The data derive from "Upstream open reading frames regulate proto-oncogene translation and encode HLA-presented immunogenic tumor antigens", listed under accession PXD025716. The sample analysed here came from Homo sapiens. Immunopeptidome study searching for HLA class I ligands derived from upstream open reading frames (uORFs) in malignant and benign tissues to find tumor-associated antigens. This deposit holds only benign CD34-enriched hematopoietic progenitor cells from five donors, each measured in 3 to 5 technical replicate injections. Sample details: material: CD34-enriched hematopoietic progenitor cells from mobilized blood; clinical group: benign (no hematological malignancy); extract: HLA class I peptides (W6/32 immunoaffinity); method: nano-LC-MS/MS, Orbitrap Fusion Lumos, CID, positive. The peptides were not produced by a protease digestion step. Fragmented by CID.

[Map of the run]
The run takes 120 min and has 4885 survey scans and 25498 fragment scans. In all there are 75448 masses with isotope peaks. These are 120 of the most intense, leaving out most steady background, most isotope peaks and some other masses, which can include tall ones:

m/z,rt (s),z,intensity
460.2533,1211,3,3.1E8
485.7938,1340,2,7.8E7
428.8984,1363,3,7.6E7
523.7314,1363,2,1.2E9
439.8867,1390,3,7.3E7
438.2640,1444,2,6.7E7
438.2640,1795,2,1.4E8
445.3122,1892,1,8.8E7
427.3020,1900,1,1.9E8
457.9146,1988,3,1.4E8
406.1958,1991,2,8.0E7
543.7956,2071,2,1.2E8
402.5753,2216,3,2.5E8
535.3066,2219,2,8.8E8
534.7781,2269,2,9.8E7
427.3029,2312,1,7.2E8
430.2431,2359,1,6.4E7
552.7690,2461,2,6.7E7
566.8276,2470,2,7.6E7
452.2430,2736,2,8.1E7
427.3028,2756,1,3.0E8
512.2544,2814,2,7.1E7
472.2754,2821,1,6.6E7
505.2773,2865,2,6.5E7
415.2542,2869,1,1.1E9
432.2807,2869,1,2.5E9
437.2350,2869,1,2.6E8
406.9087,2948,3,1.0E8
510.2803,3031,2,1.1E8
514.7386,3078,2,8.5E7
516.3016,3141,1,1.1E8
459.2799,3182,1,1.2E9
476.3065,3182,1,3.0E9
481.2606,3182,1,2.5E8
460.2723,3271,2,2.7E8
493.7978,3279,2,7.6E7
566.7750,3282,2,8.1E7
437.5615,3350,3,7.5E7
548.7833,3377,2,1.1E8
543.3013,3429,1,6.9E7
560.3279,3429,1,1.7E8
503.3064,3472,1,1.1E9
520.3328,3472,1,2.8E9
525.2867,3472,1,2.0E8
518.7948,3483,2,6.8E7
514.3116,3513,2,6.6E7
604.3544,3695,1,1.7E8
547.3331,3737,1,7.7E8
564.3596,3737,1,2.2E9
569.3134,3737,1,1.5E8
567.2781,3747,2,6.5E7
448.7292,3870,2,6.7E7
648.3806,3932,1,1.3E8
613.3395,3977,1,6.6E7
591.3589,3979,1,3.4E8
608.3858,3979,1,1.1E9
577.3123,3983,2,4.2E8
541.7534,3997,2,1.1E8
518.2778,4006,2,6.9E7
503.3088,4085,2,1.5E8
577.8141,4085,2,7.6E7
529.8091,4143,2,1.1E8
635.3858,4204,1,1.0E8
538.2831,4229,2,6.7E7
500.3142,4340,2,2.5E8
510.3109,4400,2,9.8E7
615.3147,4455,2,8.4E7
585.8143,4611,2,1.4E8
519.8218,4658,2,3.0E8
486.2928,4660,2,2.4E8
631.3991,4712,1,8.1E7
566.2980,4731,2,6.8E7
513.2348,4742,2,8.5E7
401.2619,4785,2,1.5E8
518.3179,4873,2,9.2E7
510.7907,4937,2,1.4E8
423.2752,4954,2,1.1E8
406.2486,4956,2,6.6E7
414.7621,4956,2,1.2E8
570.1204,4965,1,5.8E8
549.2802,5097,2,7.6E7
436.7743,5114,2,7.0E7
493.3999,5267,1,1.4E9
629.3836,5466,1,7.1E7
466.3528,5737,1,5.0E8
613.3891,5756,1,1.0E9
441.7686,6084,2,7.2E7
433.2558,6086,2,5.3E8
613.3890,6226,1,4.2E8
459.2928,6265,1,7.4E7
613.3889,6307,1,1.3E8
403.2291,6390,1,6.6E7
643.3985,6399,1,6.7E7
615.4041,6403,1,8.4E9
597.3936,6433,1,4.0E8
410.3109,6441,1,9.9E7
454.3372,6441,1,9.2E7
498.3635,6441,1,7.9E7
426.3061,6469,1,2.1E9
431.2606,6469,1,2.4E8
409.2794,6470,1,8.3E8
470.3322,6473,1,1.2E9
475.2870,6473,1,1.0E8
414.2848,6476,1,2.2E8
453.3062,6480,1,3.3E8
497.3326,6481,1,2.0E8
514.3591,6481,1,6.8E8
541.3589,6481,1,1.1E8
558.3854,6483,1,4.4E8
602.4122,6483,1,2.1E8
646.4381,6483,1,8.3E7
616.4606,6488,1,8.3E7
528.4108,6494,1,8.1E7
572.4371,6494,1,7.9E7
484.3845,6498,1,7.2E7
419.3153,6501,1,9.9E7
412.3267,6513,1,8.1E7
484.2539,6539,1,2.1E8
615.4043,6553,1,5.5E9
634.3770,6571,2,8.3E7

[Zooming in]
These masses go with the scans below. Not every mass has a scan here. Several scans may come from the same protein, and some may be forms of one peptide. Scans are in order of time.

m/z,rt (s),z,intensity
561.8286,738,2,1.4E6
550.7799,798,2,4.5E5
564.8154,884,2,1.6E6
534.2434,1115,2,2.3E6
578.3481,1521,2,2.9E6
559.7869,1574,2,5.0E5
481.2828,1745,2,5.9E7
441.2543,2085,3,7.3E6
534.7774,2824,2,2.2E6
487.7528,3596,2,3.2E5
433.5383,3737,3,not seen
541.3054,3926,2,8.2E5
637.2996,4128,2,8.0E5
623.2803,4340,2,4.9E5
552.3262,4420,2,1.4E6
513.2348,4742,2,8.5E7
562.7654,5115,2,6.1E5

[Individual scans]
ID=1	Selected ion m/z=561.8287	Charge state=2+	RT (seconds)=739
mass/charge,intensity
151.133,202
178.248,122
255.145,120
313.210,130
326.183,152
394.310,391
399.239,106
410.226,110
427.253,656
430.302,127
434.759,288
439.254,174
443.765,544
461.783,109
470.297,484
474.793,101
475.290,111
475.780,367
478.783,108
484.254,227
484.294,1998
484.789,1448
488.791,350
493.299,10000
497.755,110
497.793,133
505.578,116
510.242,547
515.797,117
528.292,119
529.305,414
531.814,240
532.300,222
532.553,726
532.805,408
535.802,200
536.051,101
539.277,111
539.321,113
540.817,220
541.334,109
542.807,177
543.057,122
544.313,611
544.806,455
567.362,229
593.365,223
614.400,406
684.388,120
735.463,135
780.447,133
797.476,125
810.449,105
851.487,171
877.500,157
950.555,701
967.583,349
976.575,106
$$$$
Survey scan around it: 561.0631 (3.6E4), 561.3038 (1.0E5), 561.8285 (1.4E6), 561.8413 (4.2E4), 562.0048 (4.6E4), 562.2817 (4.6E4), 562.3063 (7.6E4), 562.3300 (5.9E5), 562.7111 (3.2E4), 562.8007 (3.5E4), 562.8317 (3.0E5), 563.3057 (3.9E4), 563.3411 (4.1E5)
Identified fragments: b8(2+) at 484.294 | b8-NH3 at 950.555 | b3 at 427.253 | b8-NH3(2+) at 475.780 | b8 at 967.583 | b7(2+) at 434.759 | y5 at 567.362 | b7-NH3 at 851.487 | y3 at 326.183 | b6-NH3 at 780.447 | b2 at 313.210 | b6 at 797.476 | b5 at 684.388 | y2 at 255.145 | int. RNEK at 528.292 | b8-H2O(2+) at 475.290 | b3-NH3 at 410.226 | b6(2+) at 399.239 | y7 at 810.449
Assignment: RRNEKIAVH
Confidence: 99%
Source protein: Large ribosomal subunit protein uL5 (RPL11, P62913)

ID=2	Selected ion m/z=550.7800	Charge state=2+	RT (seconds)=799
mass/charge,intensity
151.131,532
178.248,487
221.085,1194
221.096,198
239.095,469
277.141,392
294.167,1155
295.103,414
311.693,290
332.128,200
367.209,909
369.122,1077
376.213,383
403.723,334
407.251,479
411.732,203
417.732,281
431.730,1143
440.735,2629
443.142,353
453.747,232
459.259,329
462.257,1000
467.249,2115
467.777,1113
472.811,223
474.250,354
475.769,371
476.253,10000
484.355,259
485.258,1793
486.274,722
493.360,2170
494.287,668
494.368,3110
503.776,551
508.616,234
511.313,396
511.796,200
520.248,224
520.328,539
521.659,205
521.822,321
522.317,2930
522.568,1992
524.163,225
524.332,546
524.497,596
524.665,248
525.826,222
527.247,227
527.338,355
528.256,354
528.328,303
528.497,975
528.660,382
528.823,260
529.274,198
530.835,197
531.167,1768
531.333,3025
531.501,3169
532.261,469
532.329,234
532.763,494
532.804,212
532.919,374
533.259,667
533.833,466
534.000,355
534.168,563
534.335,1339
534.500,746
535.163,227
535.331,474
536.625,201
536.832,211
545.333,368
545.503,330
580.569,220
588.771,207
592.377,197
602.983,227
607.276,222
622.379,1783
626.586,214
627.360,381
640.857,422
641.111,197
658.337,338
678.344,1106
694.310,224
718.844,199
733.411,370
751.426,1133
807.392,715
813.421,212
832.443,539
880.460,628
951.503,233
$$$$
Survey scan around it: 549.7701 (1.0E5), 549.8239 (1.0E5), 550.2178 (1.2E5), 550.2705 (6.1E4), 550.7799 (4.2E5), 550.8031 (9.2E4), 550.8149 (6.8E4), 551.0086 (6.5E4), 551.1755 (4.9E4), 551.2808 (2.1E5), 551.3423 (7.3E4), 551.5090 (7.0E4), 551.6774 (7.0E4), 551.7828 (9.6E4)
Identified fragments: b8(2+) at 476.253 | b7(2+) at 440.735 | b8-H2O(2+) at 467.249 | b5 at 622.379 | b2 at 294.167 | b7-H2O(2+) at 431.730 | b6 at 751.426 | b6-H2O(2+) at 367.209 | y7 at 807.392 | b4 at 494.287 | b7 at 880.460 | b3 at 407.251 | b2-NH3 at 277.141 | b6(2+) at 376.213 | b6-H2O at 733.411 | b5(2+) at 311.693 | b8 at 951.503 | y6 at 694.310 | y5 at 607.276 | y3-H2O at 332.128 | y2 at 221.096
Assignment: HRISKEEAM
Confidence: 99%
Source protein: Large ribosomal subunit protein uL5 (RPL11, P62913)

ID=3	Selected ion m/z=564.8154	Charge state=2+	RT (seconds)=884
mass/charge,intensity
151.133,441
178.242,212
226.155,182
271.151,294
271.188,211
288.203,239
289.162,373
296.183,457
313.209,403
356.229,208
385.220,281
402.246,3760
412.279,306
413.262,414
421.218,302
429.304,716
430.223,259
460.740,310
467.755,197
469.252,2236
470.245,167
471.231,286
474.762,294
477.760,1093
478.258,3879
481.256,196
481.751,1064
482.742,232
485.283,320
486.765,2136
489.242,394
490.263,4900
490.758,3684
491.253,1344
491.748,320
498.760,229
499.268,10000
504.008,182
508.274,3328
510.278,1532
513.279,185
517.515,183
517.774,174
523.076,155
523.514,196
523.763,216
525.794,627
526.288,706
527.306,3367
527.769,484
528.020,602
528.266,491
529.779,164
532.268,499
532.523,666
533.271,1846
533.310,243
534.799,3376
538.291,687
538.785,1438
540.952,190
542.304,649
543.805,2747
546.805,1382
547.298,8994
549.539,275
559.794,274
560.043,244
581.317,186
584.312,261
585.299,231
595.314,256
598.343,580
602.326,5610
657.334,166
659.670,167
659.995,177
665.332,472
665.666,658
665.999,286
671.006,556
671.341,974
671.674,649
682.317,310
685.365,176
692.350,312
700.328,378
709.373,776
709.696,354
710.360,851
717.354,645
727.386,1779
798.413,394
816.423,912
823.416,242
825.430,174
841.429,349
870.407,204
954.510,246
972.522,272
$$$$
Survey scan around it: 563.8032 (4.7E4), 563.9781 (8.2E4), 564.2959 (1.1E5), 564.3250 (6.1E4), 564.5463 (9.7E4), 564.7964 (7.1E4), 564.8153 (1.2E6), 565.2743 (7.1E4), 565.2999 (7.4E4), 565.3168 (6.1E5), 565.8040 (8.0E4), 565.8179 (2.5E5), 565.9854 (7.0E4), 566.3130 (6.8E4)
Identified fragments: b8(2+) at 499.268 | y5 at 602.326 | b8-H2O(2+) at 490.263 | y3 at 402.246 | b8-NH3(2+) at 490.758 | b4 at 527.306 | y8(2+) at 486.765 | b6 at 727.386 | b4-NH3 at 510.278 | y8-H2O(2+) at 477.760 | y7 at 816.423 | b6-NH3 at 710.360 | b6-H2O at 709.373 | y6 at 717.354 | b5 at 598.343 | b2-NH3 at 296.183 | b2 at 313.209 | y7-H2O at 798.413 | y6-NH3 at 700.328 | b7 at 841.429 | b3 at 412.279 | b7(2+) at 421.218 | int. NR at 271.151 | int. AENR at 471.231 | y3-NH3 at 385.220 | y8 at 972.522 | y5-H2O at 584.312 | y8-H2O at 954.510 | b7-H2O at 823.416 | y2 at 288.203 | y5-NH3 at 585.299 | b5-NH3 at 581.317 | y4-H2O at 513.279
Assignment: RRVDAENRL
Confidence: 99%
Source protein: Prelamin-A/C (LMNA, P02545)

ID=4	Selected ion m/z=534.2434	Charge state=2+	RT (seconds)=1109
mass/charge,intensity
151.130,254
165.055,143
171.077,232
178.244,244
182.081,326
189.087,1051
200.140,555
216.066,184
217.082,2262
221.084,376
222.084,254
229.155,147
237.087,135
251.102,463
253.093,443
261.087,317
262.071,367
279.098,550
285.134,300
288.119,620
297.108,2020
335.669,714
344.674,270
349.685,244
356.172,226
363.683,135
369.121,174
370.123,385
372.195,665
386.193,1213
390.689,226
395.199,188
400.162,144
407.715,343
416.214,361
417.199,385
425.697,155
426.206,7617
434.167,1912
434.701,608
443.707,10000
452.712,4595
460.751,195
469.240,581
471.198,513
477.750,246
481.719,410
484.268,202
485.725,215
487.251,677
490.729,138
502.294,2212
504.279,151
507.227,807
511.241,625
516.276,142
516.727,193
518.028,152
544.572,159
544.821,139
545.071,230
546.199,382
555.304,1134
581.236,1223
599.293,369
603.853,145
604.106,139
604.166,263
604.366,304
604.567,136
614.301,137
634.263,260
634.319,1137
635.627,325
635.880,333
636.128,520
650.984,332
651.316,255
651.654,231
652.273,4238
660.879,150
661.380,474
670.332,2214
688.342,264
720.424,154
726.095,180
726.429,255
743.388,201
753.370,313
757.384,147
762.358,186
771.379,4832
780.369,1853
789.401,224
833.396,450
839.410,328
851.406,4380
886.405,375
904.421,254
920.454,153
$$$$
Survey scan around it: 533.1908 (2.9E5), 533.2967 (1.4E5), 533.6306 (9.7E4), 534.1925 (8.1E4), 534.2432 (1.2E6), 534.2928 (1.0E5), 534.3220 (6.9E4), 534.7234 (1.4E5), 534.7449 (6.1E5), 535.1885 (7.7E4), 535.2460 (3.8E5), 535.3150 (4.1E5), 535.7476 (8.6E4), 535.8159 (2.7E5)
Identified fragments: b8(2+) at 443.707 | y7(2+) at 426.206 | b7 at 771.379 | y7 at 851.406 | y5 at 652.273 | b2 at 217.082 | y2 at 297.108 | y3 at 434.167 | y6 at 780.369 | y4 at 581.236 | b7(2+) at 386.193 | b6 at 634.319 | a2 at 189.087 | b5 at 487.251 | b3 at 288.119 | b8-H2O(2+) at 434.701 | b5-H2O at 469.240 | int. AK at 200.140 | y2-H2O at 279.098 | int. AFHD at 471.198 | y7-H2O at 833.396 | int. HD at 253.093 | y8-H2O(2+) at 481.719 | y7-H2O(2+) at 417.199 | b8 at 886.405 | b4 at 416.214 | y1 at 182.081 | b7-H2O at 753.370 | int. FH at 285.134 | y5-H2O at 634.263 | y6(2+) at 390.689 | int. AFH at 356.172 | int. KAFH at 484.268 | a7 at 743.388 | y6-H2O at 762.358 | int. FHD at 400.162 | y8(2+) at 490.729
Assignment: SEAKAFHDY
Confidence: 99%
Source protein: Single-stranded DNA-binding protein 2 (SSBP2, P81877) (or a close relative)

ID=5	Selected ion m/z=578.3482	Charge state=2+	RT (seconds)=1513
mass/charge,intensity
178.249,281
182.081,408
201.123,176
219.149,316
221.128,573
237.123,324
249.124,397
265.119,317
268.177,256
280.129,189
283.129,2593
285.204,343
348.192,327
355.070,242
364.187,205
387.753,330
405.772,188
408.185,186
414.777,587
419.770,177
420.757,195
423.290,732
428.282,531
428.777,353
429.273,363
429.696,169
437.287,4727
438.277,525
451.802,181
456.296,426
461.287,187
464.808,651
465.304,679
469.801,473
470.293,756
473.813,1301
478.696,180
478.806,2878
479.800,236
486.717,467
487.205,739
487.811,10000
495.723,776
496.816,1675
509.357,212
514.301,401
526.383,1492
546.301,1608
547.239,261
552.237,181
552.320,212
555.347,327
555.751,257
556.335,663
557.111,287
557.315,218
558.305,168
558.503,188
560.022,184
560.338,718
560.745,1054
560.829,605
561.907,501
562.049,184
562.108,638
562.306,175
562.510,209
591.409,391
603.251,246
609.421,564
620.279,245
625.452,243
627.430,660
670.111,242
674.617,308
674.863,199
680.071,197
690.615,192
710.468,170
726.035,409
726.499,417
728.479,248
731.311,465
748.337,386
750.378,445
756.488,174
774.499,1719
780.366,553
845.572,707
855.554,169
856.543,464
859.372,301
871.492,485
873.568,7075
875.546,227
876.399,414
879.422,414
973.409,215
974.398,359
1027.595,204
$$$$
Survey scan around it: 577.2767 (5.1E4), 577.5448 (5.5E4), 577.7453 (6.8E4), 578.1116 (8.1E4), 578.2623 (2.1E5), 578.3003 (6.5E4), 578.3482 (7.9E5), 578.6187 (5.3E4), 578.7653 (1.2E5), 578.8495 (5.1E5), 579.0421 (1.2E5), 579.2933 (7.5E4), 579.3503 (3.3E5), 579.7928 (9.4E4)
Identified fragments: b8(2+) at 487.811 | b7 at 873.568 | b7(2+) at 437.287 | b8-H2O(2+) at 478.806 | y2 at 283.129 | b6 at 774.499 | b4 at 526.383 | a7 at 845.572 | b5 at 627.430 | int. TF-CO at 221.128 | b5-H2O at 609.421 | b7-H2O(2+) at 428.282 | y7 at 871.492 | b7-NH3 at 856.543 | y1 at 182.081 | y8(2+) at 514.301 | int. TF at 249.124 | b7-NH3(2+) at 428.777 | b2 at 285.204 | b6(2+) at 387.753 | int. TFV at 348.192 | y2-H2O at 265.119 | b2-NH3 at 268.177 | b4-NH3 at 509.357 | y3-H2O at 364.187 | y8 at 1027.595 | int. VT at 201.123 | b6-H2O at 756.488 | b7-H2O at 855.554
Assignment: KRLKTFVTY
Confidence: 99%
Source protein: Baculoviral IAP repeat-containing protein 1 (NAIP, Q13075)

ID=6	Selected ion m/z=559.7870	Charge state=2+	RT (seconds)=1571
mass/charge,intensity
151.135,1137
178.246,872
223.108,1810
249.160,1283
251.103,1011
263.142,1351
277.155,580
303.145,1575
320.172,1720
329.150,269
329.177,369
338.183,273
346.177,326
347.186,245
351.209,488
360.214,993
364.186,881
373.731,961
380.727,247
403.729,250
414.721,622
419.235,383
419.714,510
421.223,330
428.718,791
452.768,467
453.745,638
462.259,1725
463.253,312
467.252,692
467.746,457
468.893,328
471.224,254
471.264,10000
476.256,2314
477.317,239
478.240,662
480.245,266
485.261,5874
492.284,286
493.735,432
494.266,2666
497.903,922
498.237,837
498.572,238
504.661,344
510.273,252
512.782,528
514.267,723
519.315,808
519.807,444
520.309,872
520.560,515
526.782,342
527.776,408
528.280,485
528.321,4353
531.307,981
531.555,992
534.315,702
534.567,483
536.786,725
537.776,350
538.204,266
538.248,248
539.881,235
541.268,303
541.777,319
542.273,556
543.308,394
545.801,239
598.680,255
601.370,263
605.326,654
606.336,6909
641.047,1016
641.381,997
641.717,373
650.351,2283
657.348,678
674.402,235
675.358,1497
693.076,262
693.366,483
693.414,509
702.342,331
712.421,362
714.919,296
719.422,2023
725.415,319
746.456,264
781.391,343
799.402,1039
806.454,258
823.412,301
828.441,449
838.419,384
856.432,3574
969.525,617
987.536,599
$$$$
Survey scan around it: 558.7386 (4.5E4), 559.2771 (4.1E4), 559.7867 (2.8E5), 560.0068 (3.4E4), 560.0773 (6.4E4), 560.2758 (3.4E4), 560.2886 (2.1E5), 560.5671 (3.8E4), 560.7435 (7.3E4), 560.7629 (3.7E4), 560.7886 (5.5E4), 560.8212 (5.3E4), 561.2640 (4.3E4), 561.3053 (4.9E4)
Identified fragments: b5 at 606.336 | b8(2+) at 485.261 | b7 at 856.432 | b8-H2O(2+) at 476.256 | b2 at 320.172 | b2-NH3 at 303.145 | b6-H2O at 675.358 | y2 at 263.142 | y7 at 799.402 | int. SYL at 364.186 | b7(2+) at 428.718 | b4 at 478.240 | b8 at 969.525 | b7-H2O(2+) at 419.714 | b6 at 693.366 | a7 at 828.441 | b7-H2O at 838.419 | y7-H2O at 781.391 | b3 at 421.223 | int. SYL-H2O at 346.177 | int. KSYL at 492.284 | b6-H2O(2+) at 338.183 | b6(2+) at 347.186
Assignment: YRTGKSYLM
Confidence: 99%
Source protein: Guanylate-binding protein 4 (GBP4, Q96PP9) (or a close relative)

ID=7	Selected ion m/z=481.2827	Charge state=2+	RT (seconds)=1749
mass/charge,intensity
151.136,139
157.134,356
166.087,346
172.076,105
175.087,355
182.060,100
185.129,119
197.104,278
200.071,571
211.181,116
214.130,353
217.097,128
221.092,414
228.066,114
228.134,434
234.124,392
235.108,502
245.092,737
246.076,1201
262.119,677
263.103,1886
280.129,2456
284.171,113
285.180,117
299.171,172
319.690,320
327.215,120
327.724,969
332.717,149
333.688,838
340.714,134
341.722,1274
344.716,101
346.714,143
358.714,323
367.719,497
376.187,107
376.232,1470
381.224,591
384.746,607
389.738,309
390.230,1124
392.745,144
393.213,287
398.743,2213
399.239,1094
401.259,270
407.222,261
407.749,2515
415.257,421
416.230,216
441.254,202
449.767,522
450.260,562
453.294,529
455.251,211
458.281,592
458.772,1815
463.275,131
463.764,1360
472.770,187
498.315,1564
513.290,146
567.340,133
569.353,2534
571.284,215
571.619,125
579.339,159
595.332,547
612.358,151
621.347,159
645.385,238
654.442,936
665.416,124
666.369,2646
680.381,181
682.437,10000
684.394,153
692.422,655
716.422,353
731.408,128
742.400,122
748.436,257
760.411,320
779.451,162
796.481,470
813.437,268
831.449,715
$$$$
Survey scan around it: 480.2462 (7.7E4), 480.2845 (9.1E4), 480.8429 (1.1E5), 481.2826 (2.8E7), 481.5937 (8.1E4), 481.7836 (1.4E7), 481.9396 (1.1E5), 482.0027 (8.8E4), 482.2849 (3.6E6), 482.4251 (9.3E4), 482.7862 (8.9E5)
Identified fragments: b7 at 682.437 | b6 at 569.353 | y2 at 280.129 | b8(2+) at 398.743 | y2-NH3 at 263.103 | b5 at 498.315 | b7(2+) at 341.722 | b8-NH3(2+) at 390.230 | a7 at 654.442 | y2-H2O at 262.119 | b8 at 796.481 | int. IN at 228.134 | int. AI-CO at 157.134 | b2 at 214.130 | y1 at 166.087 | b8-H2O(2+) at 389.738 | y3 at 393.213 | b2-NH3 at 197.104 | y7 at 748.436 | prec-NH3(2+) at 472.770 | int. AIN at 299.171 | b8-NH3 at 779.451 | b7-H2O(2+) at 332.717 | y7-NH3 at 731.408 | b7-NH3 at 665.416 | int. AI at 185.129 | b6(2+) at 285.180 | y3-NH3 at 376.187
Assignment: GRKGVAINF
Confidence: 99%
Source protein: Eukaryotic initiation factor 4A-II (EIF4A2, Q14240) (or a close relative)

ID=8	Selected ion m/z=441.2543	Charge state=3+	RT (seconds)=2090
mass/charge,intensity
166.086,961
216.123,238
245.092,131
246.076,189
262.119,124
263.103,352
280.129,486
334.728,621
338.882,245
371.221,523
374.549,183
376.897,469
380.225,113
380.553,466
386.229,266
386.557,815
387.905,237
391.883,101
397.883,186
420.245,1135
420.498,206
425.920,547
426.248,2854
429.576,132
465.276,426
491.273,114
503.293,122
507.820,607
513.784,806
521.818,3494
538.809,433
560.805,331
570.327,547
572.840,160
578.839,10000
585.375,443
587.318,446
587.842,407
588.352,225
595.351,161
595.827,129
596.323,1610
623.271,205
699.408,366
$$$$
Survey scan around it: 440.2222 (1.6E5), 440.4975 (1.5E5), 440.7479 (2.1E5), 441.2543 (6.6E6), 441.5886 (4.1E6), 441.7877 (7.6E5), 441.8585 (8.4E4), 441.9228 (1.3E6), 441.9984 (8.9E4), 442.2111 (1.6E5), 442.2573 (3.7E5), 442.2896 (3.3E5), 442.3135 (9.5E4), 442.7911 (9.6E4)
Against scan 7, the neutral mass is about 360.19 Da heavier. Shared peaks include scan 7's y1 and y2. Shifted by that mass, divided by the ion's charge: scan 7's b6(2+) to 465.276 (b9(2+) here), b7(2+) to 521.818 (b10(2+) here), b8(2+) to 578.839 (b11(2+) here).
Identified fragments: b11(2+) at 578.839 | b10(2+) at 521.818 | y1 at 166.086 | b11-NH3(2+) at 570.327 | b7-H2O(2+) at 371.221 | y2 at 280.129 | b9(2+) at 465.276 | y2-NH3 at 263.103 | y2-H2O at 262.119 | b7(2+) at 380.225
Assignment: GRFGRKGVAINF
Confidence: 90%
Source protein: Eukaryotic initiation factor 4A-II (EIF4A2, Q14240)

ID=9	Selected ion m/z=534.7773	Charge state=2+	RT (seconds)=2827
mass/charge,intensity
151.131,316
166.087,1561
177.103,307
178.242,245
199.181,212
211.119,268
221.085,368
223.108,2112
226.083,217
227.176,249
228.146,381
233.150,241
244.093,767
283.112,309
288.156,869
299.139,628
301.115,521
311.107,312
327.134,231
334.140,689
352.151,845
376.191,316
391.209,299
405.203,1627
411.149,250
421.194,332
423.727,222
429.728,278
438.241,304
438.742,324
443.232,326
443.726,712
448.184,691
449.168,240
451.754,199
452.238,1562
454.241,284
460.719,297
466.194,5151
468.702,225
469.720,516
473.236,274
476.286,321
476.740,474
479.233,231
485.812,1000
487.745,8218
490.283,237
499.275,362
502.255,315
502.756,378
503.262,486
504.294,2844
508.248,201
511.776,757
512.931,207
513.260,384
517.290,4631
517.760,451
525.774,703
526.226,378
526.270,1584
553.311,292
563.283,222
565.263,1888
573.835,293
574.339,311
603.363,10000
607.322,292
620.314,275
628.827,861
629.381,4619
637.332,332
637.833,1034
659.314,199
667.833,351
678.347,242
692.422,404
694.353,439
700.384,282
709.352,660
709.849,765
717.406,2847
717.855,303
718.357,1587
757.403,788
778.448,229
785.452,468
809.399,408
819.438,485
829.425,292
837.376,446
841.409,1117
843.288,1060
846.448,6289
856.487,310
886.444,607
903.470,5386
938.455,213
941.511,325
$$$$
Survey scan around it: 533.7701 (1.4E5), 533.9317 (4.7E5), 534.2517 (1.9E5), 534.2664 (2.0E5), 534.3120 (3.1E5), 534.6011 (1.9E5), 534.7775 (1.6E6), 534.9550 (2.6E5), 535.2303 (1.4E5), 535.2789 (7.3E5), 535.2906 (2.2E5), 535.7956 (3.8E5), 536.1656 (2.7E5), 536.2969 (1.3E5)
Identified fragments: b5 at 603.363 | b7 at 846.448 | b8 at 903.470 | y4 at 466.194 | b6 at 717.406 | b4 at 504.294 | y2 at 223.108 | y5 at 565.263 | prec-NH3(2+) at 526.270 | b8(2+) at 452.238 | y1 at 166.087 | y7 at 841.409 | y3 at 352.151 | int. NE at 244.093 | b8-NH3(2+) at 443.726 | prec-H2O(2+) at 525.774 | y4-H2O at 448.184 | y3-H2O at 334.140 | b8-NH3 at 886.444 | int. NEG at 301.115 | b2 at 228.146 | b8-H2O(2+) at 443.232 | b3 at 391.209 | b7-NH3 at 829.425 | b6-NH3 at 700.384 | b2-NH3 at 211.119 | y6 at 678.347 | y4-NH3 at 449.168 | b7(2+) at 423.727 | int. NE-H2O at 226.083
Assignment: ARYLVNEGF
Confidence: 99%
Source protein: Protein HIRA (HIRA, P54198)

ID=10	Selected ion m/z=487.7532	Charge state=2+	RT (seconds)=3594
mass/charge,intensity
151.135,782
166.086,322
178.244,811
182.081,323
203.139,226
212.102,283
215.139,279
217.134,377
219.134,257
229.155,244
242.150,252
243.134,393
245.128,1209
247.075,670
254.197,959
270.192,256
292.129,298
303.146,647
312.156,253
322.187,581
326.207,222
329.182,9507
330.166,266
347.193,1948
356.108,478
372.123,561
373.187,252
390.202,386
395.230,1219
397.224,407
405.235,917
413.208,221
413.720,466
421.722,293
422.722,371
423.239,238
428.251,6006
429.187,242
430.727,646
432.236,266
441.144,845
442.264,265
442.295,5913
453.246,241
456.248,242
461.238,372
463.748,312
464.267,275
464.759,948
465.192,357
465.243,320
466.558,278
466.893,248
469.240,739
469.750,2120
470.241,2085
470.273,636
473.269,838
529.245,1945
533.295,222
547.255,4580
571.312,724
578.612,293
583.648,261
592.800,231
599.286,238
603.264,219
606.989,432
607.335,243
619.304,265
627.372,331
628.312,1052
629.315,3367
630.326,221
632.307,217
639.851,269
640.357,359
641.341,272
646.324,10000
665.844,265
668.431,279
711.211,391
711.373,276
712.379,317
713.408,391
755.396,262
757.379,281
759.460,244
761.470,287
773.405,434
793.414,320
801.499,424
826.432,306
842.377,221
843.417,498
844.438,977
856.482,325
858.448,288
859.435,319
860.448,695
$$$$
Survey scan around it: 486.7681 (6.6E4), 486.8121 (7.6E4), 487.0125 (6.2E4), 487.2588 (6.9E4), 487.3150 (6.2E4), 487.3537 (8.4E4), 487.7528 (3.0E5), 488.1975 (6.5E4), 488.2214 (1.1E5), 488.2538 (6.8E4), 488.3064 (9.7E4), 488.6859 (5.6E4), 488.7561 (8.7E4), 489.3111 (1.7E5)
Identified fragments: b6 at 646.324 | b3 at 329.182 | y4 at 428.251 | b5 at 547.255 | b5-H2O at 529.245 | b6-H2O at 628.312 | b3-NH3 at 312.156
Assignment: SQISMVPNV
Confidence: 40%
Alternative assignments: other [60%]
Source protein: Bactericidal permeability-increasing protein (BPI, P17213), if the peptide is right

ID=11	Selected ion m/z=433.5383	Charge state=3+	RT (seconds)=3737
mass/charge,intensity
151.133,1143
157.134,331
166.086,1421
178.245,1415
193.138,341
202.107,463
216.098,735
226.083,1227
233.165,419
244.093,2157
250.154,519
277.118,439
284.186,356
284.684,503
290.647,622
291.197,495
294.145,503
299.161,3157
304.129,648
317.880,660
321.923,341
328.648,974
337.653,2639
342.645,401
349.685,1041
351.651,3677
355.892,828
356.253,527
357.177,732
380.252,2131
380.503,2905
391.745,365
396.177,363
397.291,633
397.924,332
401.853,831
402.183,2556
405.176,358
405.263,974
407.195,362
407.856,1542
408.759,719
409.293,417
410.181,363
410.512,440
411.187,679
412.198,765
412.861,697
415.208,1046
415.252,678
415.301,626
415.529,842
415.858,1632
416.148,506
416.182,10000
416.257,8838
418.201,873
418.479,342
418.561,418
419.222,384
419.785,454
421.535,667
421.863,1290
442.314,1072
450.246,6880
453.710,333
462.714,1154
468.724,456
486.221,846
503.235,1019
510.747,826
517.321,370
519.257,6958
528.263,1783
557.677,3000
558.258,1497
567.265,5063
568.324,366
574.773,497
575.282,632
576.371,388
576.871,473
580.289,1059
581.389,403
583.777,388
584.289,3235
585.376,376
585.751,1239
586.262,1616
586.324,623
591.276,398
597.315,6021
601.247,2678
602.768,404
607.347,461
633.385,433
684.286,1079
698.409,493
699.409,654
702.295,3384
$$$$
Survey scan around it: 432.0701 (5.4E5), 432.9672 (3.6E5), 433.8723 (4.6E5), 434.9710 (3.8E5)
Identified fragments: y8-H2O(2+) at 519.257 | y3 at 450.246 | y4 at 597.315 | b9(2+) at 567.265 | b6 at 702.295 | y4(2+) at 299.161 | b5 at 601.247 | b2 at 244.093 | y8(2+) at 528.263 | b9-H2O(2+) at 558.258 | y1 at 166.086 | b2-H2O at 226.083 | y7-H2O(2+) at 462.714 | b6-H2O at 684.286 | y4-NH3 at 580.289 | y5(2+) at 349.685 | b8(2+) at 503.235 | b4 at 486.221 | a2 at 216.098 | b3 at 357.177 | y4-NH3(2+) at 290.647 | y2 at 294.145 | y2-NH3 at 277.118 | y9-H2O(2+) at 583.777 | y6(2+) at 407.195
Assignment: NEIEDTFRQF
Confidence: 99%
Source protein: V-type proton ATPase subunit F (ATP6V1F, Q16864)

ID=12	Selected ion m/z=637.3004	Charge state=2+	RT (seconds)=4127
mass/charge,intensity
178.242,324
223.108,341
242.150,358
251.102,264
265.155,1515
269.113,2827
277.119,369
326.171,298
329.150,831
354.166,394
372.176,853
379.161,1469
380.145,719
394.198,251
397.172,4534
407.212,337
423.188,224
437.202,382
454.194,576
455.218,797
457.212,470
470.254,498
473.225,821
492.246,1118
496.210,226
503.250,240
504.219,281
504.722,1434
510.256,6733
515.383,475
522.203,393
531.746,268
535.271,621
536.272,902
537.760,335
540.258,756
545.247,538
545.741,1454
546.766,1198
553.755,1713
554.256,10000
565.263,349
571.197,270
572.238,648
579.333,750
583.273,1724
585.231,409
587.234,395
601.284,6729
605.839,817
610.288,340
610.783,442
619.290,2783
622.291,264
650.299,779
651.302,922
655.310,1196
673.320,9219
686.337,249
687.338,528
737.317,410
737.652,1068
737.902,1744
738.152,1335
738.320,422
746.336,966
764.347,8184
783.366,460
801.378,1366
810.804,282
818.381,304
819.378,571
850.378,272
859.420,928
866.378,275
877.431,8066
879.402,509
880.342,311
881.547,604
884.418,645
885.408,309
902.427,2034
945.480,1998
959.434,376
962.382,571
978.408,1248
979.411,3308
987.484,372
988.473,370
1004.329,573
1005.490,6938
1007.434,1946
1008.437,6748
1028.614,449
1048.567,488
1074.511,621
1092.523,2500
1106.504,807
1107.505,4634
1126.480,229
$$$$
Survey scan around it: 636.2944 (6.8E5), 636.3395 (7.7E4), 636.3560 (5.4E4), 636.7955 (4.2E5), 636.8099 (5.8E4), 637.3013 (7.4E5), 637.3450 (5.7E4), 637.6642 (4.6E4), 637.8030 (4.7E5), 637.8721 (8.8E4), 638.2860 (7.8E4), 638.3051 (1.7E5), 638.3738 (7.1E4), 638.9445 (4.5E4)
Identified fragments: y5 at 673.320 | b6 at 764.347 | b7 at 877.431 | b8 at 1005.490 | y4 at 510.256 | b5 at 601.284 | y3 at 397.172 | y2 at 269.113 | b9 at 1092.523 | y7 at 902.427 | b5-H2O at 583.273 | y3-H2O at 379.161 | y6 at 801.378 | y5-H2O at 655.310 | y4-H2O at 492.246 | b6-H2O at 746.336 | b7-H2O at 859.420 | b3 at 372.176 | b4 at 473.225 | b4-H2O at 455.218 | y3-NH3 at 380.145 | y7-H2O at 884.418 | b9-H2O at 1074.511 | y6-H2O at 783.366 | b3-H2O at 354.166 | b8-H2O at 987.484 | int. IQ at 242.150 | y7-NH3 at 885.408 | y2-H2O at 251.102
Assignment: EEITQYIQSY
Confidence: 99%
Source protein: Baculoviral IAP repeat-containing protein 1 (NAIP, Q13075)
Likely interfering peptide: KFMQDPMEVF/2 at m/z 636.29, with y2 at 265.155 | y3 at 394.198 | b3 at 407.212 | b4 at 535.271 | y5 at 622.291 | b5 at 650.299 | y6 at 737.317 | b8 at 1007.434 | b9 at 1106.504

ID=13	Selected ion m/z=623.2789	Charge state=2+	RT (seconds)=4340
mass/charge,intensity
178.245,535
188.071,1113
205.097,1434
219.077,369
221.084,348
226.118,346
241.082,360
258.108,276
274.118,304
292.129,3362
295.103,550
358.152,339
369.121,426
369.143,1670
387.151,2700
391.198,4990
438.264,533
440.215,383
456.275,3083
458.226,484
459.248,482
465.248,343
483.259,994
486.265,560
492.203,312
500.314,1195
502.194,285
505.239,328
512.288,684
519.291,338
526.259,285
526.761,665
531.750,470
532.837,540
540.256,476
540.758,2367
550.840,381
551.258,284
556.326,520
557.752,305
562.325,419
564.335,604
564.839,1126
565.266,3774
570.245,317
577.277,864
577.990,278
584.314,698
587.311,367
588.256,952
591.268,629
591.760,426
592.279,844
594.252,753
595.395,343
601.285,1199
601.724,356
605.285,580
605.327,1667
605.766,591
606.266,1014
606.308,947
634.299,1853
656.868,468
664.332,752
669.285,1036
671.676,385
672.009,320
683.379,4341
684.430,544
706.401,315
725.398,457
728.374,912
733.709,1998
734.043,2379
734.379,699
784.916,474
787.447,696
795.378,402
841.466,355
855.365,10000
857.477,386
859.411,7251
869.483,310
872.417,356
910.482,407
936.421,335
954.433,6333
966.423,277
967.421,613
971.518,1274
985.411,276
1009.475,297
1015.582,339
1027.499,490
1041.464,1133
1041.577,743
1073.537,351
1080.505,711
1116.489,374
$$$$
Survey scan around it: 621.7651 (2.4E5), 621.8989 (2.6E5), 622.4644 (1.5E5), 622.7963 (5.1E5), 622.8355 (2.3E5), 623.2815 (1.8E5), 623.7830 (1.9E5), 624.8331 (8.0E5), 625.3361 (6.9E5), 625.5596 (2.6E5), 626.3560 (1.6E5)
Identified fragments: b7 at 855.365 | y7 at 859.411 | b8 at 954.433 | y3 at 391.198 | y2 at 292.129 | b3 at 387.151 | y5 at 634.299 | b3-H2O at 369.143 | y1 at 205.097 | b9 at 1041.464 | b6 at 669.285 | y4 at 577.277 | b5-H2O at 594.252 | b2-H2O at 241.082 | int. QP at 226.118 | b8-H2O at 936.421 | y2-H2O at 274.118 | int. EQ at 258.108
Assignment: EEQPQGWVSW
Confidence: 99%
Source protein: Intermembrane lipid transfer protein VPS13B (VPS13B, Q7Z7G8)

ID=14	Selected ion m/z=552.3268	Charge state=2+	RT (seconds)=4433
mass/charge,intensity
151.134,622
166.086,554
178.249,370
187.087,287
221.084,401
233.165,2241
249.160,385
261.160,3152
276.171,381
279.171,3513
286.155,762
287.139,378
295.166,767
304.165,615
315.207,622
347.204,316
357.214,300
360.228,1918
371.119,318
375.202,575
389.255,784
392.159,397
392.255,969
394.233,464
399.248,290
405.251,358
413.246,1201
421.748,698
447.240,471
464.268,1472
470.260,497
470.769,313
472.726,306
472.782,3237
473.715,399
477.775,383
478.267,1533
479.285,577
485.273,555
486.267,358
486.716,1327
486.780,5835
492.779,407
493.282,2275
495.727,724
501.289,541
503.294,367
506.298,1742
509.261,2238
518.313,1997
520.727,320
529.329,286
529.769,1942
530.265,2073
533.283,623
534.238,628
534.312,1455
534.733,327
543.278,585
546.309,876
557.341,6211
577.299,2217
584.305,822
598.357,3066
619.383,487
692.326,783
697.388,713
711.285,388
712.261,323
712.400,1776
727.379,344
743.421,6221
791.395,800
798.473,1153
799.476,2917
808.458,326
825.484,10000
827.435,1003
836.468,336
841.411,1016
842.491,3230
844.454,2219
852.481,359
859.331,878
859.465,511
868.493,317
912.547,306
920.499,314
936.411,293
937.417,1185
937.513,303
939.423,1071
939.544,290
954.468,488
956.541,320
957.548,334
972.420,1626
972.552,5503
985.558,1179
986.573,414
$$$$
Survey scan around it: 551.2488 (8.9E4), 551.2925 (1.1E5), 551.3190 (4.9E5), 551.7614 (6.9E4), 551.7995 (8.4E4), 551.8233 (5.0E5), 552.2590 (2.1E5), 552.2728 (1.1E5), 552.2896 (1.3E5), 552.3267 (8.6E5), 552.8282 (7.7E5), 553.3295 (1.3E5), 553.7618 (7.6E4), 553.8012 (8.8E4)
Identified fragments: b7 at 825.484 | b8(2+) at 486.780 | b8 at 972.552 | y2 at 279.171 | y2-H2O at 261.160 | b5 at 598.357 | y7-H2O at 844.454 | b6 at 712.400 | y4 at 506.298 | b8-NH3(2+) at 478.267 | b7(2+) at 413.246 | y3 at 392.255 | int. NLF at 375.202 | b4 at 485.273 | int. LDQI at 470.260 | y5 at 619.383 | b8-H2O(2+) at 477.775 | y8-H2O at 957.548 | b7-NH3 at 808.458 | b3 at 357.214
Assignment: KLDQINLFL
Confidence: 99%
Source protein: Intermembrane lipid transfer protein VPS13B (VPS13B, Q7Z7G8)

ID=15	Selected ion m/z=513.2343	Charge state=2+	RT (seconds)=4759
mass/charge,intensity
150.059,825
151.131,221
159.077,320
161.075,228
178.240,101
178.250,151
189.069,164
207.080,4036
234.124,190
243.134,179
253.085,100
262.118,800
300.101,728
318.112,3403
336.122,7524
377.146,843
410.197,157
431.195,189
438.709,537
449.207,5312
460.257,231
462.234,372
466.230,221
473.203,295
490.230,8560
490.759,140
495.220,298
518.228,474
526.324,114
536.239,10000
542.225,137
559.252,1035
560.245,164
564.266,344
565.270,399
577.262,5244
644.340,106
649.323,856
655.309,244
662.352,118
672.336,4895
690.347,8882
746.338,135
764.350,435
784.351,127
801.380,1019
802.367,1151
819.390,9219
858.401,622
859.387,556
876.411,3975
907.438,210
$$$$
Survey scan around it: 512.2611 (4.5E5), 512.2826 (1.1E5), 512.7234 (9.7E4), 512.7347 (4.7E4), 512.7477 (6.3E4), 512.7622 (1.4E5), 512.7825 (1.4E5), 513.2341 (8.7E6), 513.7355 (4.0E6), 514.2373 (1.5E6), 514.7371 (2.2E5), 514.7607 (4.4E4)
Identified fragments: y5 at 536.239 | b7 at 819.390 | b6 at 690.347 | b4 at 490.230 | y3 at 336.122 | y4 at 449.207 | b5 at 577.262 | b6-H2O at 672.336 | y2 at 207.080 | b8 at 876.411 | y3-H2O at 318.112 | b7-NH3 at 802.367 | b5-H2O at 559.252 | b7-H2O at 801.380 | y6 at 649.323 | b3 at 377.146 | y1 at 150.059 | b2 at 262.118 | b8-H2O at 858.401 | b8-NH3 at 859.387 | y5-H2O at 518.228 | y7 at 764.350 | a4 at 462.234 | b4-NH3 at 473.203 | a2 at 234.124 | y4-H2O at 431.195 | int. IE at 243.134 | y2-H2O at 189.069 | y7-H2O at 746.338 | a6 at 662.352
Assignment: NFDLSIEGM
Confidence: 99%
Source protein: Bactericidal permeability-increasing protein (BPI, P17213)

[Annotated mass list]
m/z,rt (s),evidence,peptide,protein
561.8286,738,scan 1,RRNEKIAVH,RPL11
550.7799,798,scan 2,HRISKEEAM,RPL11
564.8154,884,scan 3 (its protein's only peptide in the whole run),RRVDAENRL,LMNA (rests on one peptide)
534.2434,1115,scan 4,SEAKAFHDY,SSBP2 (or a close relative)
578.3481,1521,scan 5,KRLKTFVTY,NAIP
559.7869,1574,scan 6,YRTGKSYLM,GBP4 (or a close relative)
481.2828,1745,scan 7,GRKGVAINF,EIF4A2 (or a close relative)
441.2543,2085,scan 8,GRFGRKGVAINF,EIF4A2
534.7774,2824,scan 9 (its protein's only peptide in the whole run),ARYLVNEGF,HIRA (rests on one peptide)
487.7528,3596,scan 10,SQISMVPNV (only a guess),"BPI, if the peptide is right"
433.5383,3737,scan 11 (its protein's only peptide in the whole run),NEIEDTFRQF,ATP6V1F (rests on one peptide)
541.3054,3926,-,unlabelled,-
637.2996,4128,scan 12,EEITQYIQSY,NAIP
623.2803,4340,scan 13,EEQPQGWVSW,VPS13B
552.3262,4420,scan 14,KLDQINLFL,VPS13B
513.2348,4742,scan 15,NFDLSIEGM,BPI
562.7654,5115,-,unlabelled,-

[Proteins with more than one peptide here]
- Scans 1 and 2: 2 peptides of Large ribosomal subunit protein uL5 (RPL11, P62913). These scans cover residues 63-71 and 155-163 of its 178 residues.
- Scans 5 and 12: 2 peptides of Baculoviral IAP repeat-containing protein 1 (NAIP, Q13075). These scans cover residues 62-70 and 234-243 of its 1403 residues.
- Scans 7 and 8: 2 peptides of Eukaryotic initiation factor 4A-II (EIF4A2, Q14240). These scans cover residues 365-376 of its 407 residues. 1 of the peptides could also come from a close relative.
- Scans 13 and 14: 2 peptides of Intermembrane lipid transfer protein VPS13B (VPS13B, Q7Z7G8). These scans cover residues 339-348 and 2059-2067 of its 4022 residues.